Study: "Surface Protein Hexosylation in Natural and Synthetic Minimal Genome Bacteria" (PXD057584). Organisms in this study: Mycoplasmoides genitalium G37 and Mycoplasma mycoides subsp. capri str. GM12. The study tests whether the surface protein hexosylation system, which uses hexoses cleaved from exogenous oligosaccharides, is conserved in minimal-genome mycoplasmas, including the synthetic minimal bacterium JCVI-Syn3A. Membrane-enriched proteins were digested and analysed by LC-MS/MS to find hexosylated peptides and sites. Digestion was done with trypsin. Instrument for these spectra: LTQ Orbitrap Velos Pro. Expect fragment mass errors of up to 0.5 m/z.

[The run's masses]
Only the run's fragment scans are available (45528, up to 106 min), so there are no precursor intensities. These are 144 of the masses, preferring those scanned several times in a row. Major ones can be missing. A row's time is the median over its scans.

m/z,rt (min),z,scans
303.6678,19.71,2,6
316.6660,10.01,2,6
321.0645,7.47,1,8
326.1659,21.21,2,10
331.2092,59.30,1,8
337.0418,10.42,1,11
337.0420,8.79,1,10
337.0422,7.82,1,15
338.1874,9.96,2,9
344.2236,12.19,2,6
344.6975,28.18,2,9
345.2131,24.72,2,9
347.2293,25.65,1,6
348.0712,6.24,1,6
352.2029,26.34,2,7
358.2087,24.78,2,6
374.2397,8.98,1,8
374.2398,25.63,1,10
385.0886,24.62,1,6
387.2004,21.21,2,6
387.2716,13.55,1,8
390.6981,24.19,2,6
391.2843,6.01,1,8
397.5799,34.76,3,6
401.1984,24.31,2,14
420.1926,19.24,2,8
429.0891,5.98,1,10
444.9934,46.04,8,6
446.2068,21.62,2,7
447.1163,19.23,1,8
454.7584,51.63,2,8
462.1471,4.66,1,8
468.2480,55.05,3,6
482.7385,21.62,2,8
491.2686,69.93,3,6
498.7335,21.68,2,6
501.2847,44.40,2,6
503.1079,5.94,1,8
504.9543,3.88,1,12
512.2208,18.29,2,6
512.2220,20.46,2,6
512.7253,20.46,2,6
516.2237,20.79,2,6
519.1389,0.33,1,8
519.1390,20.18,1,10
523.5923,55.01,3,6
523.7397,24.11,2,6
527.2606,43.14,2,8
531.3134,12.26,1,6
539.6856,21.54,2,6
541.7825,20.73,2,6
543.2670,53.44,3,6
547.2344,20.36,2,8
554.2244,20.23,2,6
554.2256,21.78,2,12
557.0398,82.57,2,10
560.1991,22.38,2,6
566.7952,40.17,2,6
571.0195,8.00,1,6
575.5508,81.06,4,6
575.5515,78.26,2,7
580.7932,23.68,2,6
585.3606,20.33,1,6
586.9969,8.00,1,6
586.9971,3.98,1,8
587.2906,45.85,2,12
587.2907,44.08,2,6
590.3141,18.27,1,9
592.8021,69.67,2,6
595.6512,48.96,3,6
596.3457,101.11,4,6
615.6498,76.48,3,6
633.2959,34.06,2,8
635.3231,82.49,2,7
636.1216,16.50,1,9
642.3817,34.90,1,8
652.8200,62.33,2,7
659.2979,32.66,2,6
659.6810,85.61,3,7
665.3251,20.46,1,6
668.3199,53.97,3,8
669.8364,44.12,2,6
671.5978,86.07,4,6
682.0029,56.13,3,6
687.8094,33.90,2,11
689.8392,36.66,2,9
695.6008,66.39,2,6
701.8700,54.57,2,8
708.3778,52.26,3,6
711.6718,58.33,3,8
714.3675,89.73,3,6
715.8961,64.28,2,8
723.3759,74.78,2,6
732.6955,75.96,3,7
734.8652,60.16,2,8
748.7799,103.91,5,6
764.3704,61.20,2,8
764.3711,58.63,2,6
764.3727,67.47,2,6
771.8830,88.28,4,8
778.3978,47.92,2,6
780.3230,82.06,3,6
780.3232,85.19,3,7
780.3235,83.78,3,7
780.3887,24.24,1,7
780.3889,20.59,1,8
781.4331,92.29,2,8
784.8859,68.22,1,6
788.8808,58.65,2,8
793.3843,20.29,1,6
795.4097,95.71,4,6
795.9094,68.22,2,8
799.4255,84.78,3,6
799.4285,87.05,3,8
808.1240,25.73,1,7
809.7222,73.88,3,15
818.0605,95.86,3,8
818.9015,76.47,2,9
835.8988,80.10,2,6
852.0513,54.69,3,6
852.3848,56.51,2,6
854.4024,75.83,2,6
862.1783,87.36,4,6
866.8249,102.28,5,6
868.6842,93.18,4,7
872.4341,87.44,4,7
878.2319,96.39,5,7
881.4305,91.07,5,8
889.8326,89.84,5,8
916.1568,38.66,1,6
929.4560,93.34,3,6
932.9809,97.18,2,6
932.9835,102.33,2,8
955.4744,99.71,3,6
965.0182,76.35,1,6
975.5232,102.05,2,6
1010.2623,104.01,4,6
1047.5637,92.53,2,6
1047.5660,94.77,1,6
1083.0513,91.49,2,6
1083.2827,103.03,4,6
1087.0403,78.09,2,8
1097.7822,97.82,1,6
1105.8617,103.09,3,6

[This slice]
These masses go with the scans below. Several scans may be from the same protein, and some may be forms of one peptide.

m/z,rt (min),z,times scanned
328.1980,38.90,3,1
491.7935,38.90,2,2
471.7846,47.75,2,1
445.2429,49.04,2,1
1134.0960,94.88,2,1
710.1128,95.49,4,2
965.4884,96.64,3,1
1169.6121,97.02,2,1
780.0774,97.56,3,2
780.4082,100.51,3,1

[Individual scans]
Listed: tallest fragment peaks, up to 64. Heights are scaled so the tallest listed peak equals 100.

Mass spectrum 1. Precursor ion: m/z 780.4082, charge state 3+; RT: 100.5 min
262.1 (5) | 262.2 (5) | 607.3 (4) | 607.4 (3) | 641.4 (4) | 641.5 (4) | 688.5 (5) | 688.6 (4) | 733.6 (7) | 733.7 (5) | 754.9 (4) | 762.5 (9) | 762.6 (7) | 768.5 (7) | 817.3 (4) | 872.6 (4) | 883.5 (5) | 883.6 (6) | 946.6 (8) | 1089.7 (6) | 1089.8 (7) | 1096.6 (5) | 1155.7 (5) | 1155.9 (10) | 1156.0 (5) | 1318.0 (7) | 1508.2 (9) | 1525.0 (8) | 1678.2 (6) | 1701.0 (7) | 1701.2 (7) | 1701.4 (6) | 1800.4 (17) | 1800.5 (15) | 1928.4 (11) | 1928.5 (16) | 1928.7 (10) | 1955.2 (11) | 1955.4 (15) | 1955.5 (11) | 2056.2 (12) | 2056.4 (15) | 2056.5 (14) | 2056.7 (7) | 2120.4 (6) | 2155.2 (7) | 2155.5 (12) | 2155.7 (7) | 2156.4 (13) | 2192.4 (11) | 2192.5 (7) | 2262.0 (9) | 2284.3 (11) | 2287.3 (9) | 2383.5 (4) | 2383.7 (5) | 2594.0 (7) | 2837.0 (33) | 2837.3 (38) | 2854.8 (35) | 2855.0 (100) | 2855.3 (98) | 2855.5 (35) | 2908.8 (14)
Likeliest peptide: no reliable match

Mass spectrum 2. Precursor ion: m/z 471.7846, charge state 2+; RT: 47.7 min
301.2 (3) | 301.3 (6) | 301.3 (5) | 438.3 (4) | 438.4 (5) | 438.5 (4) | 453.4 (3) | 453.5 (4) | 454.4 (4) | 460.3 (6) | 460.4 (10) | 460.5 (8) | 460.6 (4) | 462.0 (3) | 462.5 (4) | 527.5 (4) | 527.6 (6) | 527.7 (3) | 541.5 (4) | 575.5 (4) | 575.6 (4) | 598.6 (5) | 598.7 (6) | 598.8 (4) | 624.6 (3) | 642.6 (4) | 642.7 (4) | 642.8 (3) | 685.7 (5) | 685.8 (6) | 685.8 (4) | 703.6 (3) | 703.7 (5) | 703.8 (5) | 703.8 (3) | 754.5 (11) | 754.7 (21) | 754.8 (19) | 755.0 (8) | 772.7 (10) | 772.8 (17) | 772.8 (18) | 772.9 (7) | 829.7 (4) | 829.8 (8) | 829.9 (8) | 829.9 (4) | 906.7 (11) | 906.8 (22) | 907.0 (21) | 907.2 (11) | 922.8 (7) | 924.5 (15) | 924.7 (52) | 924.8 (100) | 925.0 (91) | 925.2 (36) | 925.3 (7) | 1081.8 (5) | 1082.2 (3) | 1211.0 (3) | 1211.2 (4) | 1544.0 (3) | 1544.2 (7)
Likeliest peptide: LGSSAILGPK
Match confidence: 75%
Runners-up: other [25%]
Interpreted peaks: 754.7 = y8-18, 772.8 = y8, 829.9 = y9, 598.7 = y6, 685.8 = y7, 527.6 = y5, 301.3 = y3, 642.7 = b7, 624.6 = b7-18

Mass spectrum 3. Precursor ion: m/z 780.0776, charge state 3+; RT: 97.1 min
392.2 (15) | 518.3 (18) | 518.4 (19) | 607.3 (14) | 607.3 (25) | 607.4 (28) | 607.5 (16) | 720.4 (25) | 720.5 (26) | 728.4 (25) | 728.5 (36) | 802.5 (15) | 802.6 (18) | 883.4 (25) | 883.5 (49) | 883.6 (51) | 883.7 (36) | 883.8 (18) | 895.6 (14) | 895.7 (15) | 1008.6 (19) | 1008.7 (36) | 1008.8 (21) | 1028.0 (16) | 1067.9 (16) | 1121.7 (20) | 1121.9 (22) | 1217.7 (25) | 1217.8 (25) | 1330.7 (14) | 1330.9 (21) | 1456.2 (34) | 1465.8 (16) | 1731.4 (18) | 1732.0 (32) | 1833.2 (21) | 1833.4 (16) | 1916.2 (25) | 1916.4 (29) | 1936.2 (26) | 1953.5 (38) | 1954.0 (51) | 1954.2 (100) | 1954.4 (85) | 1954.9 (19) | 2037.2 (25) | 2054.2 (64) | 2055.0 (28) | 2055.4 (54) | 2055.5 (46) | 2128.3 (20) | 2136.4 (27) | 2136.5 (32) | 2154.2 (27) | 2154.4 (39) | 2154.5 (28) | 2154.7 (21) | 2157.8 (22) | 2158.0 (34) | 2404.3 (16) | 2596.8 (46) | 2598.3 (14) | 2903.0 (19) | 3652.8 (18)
Likeliest peptide: AIVTPGQDIILGNYYLTTEEK
Match confidence: 99%
Runners-up: none found
Interpreted peaks: 1954.2 = y17, 883.6 = y7, 2154.4 = y19, 1008.7 = b10, 728.5 = b14(2+), 1456.2 = b14, 1732.0 = b16, 607.4 = y5, 720.5 = y6, 1936.2 = y17-18, 1916.2 = b18-18, 2037.2 = y18-18, 1217.8 = y10, 1121.9 = b11, 1330.9 = y11, 1833.2 = b17, 1028.0 = y18(2+), 392.2 = b8(2+), 895.7 = b9

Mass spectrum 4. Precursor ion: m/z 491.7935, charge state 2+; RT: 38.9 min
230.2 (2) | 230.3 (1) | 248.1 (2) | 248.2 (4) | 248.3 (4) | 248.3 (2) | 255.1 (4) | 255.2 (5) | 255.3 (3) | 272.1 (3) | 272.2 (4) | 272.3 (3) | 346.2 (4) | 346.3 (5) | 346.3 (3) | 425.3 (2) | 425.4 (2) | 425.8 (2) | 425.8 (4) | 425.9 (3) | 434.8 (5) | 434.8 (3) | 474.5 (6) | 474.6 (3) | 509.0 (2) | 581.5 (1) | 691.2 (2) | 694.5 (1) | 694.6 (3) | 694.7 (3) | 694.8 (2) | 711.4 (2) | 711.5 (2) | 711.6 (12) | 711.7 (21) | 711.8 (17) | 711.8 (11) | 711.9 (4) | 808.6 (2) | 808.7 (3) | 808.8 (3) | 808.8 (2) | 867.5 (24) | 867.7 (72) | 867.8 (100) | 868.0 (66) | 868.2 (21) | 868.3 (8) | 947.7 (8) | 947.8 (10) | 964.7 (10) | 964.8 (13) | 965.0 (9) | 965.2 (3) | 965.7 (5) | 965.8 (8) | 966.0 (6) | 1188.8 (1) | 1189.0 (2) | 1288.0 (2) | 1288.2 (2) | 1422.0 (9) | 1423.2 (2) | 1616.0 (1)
Likeliest peptide: DRPVLLNR
Match confidence: 90%
Runners-up: none found
Interpreted peaks: 867.8 = y7, 711.7 = y6, 255.2 = b2-17, 434.8 = y7(2+), 808.8 = b7, 581.5 = b5

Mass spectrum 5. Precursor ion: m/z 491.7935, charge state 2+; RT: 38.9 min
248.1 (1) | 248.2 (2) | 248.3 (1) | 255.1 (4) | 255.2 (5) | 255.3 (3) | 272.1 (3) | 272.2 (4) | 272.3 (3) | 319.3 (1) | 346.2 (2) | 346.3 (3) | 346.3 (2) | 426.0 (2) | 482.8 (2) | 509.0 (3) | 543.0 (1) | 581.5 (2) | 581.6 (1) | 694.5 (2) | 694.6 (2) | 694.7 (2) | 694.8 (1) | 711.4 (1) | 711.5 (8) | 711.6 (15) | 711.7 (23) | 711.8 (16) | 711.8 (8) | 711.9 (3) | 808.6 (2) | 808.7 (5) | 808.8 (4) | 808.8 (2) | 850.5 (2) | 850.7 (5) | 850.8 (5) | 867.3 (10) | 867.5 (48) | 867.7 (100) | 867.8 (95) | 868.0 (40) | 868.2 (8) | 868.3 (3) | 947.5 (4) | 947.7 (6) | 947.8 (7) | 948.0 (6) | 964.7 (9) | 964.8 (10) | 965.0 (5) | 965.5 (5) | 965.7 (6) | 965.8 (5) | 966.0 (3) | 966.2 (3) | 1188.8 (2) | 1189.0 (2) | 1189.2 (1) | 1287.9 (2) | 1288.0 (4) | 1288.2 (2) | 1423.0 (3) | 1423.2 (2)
Same precursor as scan 4 and at about the same time. Shared peaks include scan 4's b5, b7, y6 and y7.
Likeliest peptide: DRPVLLNR
Match confidence: 90%
Runners-up: none found
Interpreted peaks: 867.7 = y7, 711.7 = y6, 808.7 = b7, 255.2 = b2-17, 850.7 = y7-17, 581.5 = b5

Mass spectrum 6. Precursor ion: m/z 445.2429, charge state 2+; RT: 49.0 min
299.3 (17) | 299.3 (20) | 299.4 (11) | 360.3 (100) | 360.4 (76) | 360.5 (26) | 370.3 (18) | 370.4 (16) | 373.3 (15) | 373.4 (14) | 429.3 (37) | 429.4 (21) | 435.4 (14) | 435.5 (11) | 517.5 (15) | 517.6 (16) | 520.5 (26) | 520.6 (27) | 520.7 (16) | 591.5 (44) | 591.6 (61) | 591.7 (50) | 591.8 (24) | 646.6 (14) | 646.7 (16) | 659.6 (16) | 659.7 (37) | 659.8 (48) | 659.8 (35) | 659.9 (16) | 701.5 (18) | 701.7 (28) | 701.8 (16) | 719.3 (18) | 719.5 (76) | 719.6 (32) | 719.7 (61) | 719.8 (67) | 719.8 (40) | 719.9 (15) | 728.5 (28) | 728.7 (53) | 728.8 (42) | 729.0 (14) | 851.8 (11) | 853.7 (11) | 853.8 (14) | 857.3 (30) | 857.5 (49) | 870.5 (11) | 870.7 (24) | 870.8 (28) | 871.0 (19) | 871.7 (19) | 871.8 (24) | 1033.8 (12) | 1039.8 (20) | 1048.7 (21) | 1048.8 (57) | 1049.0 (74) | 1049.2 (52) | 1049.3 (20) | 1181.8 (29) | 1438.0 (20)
Likeliest peptide: GIQAFEPK
Match confidence: 70%
Runners-up: other [30%]
Interpreted peaks: 360.3 = y6(2+), 719.5 = y6, 591.6 = y5, 701.7 = y6-18, 520.6 = y4, 299.3 = b3, 370.3 = b4, 517.6 = b5, 646.7 = b6, 373.3 = y3

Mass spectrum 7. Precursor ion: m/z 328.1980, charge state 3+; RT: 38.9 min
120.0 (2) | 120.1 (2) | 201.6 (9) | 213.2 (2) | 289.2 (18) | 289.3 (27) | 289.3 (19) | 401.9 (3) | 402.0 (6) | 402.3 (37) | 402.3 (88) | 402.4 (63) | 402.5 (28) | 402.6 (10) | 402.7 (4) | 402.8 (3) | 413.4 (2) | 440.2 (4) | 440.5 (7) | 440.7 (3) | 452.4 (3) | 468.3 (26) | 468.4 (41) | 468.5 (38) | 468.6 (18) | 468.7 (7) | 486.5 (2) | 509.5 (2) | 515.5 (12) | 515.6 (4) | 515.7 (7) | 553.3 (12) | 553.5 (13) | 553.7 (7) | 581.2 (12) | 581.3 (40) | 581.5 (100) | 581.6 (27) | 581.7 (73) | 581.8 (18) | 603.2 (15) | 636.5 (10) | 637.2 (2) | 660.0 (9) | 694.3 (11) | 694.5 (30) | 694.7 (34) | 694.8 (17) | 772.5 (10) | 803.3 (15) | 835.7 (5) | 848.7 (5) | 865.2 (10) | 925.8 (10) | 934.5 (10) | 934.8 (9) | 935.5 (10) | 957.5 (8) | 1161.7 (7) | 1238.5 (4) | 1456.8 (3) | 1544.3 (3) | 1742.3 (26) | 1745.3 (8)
Likeliest peptide: DRPVLLNR
Match confidence: 90%
Runners-up: none found
Interpreted peaks: 581.5 = b5, 402.3 = y3, 468.4 = b4, 694.7 = b6, 289.3 = y2, 515.5 = y4

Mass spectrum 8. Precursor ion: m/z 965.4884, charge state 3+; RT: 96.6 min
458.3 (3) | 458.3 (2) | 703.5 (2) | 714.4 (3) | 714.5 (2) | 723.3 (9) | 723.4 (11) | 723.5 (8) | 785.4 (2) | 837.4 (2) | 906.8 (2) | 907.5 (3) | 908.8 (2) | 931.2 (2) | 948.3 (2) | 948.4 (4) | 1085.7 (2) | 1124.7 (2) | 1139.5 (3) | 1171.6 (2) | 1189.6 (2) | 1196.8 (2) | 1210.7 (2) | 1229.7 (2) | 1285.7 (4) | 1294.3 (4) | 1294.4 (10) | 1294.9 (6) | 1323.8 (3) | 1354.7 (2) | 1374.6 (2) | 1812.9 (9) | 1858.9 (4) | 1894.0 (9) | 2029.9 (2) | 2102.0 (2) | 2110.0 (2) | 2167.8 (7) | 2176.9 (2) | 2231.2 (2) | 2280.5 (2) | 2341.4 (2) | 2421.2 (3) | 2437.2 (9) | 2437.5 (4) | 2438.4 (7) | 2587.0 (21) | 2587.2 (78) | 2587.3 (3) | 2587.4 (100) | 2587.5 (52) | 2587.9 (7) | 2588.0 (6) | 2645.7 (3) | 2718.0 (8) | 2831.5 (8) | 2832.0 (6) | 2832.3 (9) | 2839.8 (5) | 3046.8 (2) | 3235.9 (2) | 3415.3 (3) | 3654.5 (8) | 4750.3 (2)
Likeliest peptide: [+57.0215]-LHPLVTTAFNADFDGDQMAVHVPITK
Match confidence: 25%
Runners-up: LH[+57.0215]PLVTTAFNADFDGDQMAVHVPITK [15%]; other [60%]
The fragments leave the site open.
Interpreted peaks for the first candidate: 2587.4 = y24, 1294.4 = y24(2+), 2437.2 = b22, 458.3 = y4, 1139.5 = y21(2+), 2176.9 = y20, 2102.0 = b19, 1374.6 = b25(2+)

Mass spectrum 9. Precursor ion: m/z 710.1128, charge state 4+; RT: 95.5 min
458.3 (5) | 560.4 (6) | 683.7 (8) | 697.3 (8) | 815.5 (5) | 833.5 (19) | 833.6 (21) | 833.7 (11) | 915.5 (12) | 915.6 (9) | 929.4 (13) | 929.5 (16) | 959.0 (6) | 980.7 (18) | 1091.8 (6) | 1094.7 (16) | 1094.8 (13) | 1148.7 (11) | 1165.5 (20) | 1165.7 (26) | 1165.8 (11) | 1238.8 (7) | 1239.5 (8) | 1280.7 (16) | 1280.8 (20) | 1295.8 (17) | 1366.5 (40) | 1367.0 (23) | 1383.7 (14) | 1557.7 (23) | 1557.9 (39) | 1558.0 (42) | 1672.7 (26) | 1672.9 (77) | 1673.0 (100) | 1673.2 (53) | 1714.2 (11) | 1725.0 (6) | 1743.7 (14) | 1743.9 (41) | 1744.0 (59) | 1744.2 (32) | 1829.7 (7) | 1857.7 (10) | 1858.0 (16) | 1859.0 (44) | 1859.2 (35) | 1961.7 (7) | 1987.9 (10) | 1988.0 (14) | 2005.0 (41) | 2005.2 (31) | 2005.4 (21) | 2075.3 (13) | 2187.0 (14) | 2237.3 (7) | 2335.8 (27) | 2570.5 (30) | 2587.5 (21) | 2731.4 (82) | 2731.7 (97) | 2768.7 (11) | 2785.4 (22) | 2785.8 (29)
Likeliest peptide: LHPLVTTAFNADFDGDQMAVHVPITK
Match confidence: 90%
Runners-up: none found
Interpreted peaks: 1673.0 = y15, 1744.0 = y16, 1558.0 = y14, 2005.0 = y18, 1165.7 = b11, 833.6 = b8, 2587.5 = y24, 1280.8 = b12, 980.7 = b9, 1295.8 = y12 or b24(2+), 929.5 = y17(2+), 1858.0 = y17, 1094.7 = b10, 1988.0 = y18-17, 1148.7 = b11-17, 697.3 = y13-18(2+) or y13-17(2+), 1239.5 = b23(2+), 1238.8 = y11, 560.4 = b5, 815.5 = b8-18, 458.3 = y4

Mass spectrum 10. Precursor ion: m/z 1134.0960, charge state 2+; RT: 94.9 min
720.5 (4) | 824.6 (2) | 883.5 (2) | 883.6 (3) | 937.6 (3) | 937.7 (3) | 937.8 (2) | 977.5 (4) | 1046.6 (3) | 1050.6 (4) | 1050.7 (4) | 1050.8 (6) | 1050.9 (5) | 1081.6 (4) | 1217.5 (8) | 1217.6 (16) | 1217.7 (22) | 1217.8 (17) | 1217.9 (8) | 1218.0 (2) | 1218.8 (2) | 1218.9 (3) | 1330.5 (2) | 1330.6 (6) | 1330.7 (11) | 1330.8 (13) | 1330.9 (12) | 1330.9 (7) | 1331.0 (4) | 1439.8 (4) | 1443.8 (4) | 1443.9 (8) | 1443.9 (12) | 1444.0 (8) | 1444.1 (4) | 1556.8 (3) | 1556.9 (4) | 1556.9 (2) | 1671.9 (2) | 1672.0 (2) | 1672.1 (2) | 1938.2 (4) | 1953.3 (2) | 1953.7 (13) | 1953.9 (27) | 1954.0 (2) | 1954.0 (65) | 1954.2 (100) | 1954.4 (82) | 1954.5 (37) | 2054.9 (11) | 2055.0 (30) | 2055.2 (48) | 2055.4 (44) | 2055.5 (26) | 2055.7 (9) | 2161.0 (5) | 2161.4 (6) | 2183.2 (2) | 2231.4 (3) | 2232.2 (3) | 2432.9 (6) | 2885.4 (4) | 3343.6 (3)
Relative to scan 3, the neutral mass is about 71.03 Da lighter. Shared peaks include that scan's y6, y7, y10, y11 and y17. Shifted by that mass: that scan's b9 to 824.6 (b8 here), b10 to 937.7 (b9 here), b11 to 1050.8 (b10 here).
Likeliest peptide: IVTPGQDIILGNYYLTTEEK
Match confidence: 90%
Runners-up: none found
Interpreted peaks: 1954.2 = y17, 2055.2 = y18, 1217.7 = y10, 1330.8 = y11, 1443.9 = y12, 1050.8 = b10, 1556.9 = y13, 977.5 = y17(2+), 720.5 = y6, 937.7 = b9, 883.6 = y7, 1046.6 = y8, 1672.0 = y14, 824.6 = b8

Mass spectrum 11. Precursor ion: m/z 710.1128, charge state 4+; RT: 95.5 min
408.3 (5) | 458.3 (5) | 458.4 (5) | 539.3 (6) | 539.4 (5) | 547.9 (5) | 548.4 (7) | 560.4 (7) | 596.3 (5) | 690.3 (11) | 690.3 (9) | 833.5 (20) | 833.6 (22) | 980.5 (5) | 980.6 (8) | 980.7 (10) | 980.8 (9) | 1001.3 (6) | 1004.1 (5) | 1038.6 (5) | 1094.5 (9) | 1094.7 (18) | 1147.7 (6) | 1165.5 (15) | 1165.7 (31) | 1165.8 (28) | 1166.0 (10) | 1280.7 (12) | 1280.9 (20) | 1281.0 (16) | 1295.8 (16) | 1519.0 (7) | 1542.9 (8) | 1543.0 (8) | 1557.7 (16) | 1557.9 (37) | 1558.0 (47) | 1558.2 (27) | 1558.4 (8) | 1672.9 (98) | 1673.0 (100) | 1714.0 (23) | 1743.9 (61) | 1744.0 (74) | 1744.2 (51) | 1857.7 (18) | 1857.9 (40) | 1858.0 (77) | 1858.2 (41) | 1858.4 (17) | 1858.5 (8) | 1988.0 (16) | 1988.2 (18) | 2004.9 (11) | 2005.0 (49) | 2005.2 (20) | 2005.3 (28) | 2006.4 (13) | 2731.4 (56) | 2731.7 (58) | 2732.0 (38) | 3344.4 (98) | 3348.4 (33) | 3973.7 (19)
The same precursor as scan 9 and at about the same time. Shared peaks include that scan's b11, b12, y4, y14, y15, y16, y17 and y18.
Likeliest peptide: LHPLVTTAFNADFDGDQMAVHVPITK
Match confidence: 90%
Runners-up: none found
Interpreted peaks: 1673.0 = y15, 1858.0 = y17, 1744.0 = y16, 2005.0 = y18, 1558.0 = y14, 1165.7 = b11, 833.6 = b8, 1280.9 = b12, 1094.7 = b10, 1988.2 = y18-17, 1295.8 = y12, 980.7 = b9, 1543.0 = b14, 560.4 = b5, 1147.7 = b11-18, 458.3 = y4, 547.9 = b10(2+), 1038.6 = y19(2+), 539.4 = y5-18

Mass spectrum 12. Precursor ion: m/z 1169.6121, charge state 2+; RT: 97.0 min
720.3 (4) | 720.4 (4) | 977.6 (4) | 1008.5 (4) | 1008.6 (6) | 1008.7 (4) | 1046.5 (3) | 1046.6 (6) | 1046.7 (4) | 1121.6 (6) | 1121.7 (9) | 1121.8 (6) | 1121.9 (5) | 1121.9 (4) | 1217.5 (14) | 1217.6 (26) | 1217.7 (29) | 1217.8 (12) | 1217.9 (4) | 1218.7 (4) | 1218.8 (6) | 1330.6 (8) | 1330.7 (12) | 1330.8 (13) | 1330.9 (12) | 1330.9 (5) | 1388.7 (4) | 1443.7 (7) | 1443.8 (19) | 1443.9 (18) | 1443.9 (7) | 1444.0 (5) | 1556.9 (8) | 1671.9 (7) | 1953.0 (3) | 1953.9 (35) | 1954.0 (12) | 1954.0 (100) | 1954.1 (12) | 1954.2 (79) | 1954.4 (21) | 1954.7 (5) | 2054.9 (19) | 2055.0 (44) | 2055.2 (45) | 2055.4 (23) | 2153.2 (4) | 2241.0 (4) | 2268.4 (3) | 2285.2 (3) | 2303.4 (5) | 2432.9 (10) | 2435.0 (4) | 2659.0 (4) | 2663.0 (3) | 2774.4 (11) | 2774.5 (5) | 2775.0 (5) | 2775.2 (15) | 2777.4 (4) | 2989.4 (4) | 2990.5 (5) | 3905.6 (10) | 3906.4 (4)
Same neutral mass as scan 3, in a different charge state and at about the same time. The peaks in common include scan 3's b10, b11, y6, y10, y11 and y17.
Likeliest peptide: AIVTPGQDIILGNYYLTTEEK
Match confidence: 90%
Runners-up: none found
Interpreted peaks: 1954.0 = y17, 2055.2 = y18, 1217.7 = y10, 1443.8 = y12, 1330.8 = y11, 1121.7 = b11, 1556.9 = y13, 1671.9 = y14, 1008.6 = b10, 1046.6 = y8, 720.4 = y6, 977.6 = y17(2+)

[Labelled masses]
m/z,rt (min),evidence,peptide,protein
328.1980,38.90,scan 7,DRPVLLNR,rpoC
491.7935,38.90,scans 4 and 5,DRPVLLNR,rpoC
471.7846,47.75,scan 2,LGSSAILGPK (uncertain),"rpoC, if the peptide is right"
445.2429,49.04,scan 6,GIQAFEPK (uncertain),"rpoC, if the peptide is right"
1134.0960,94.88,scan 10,IVTPGQDIILGNYYLTTEEK,rpoC
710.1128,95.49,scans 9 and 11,LHPLVTTAFNADFDGDQMAVHVPITK,rpoC
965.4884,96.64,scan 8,[+57.0215]-LHPLVTTAFNADFDGDQMAVHVPITK (only a guess),"rpoC, if the peptide is right"
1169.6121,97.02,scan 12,AIVTPGQDIILGNYYLTTEEK,rpoC
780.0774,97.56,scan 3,AIVTPGQDIILGNYYLTTEEK,rpoC
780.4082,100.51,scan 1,unassigned,-

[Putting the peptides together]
- Scans 3, 4, 5, 7, 9, 10, 11 and 12: 4 peptides of DNA-directed RNA polymerase subunit beta' (rpoC, Q6MRX5, Mycoplasma mycoides). These scans cover residues 461-468, 492-517 and 541-561 of its 1255 residues. Scans 2, 6 and 8 may belong here too.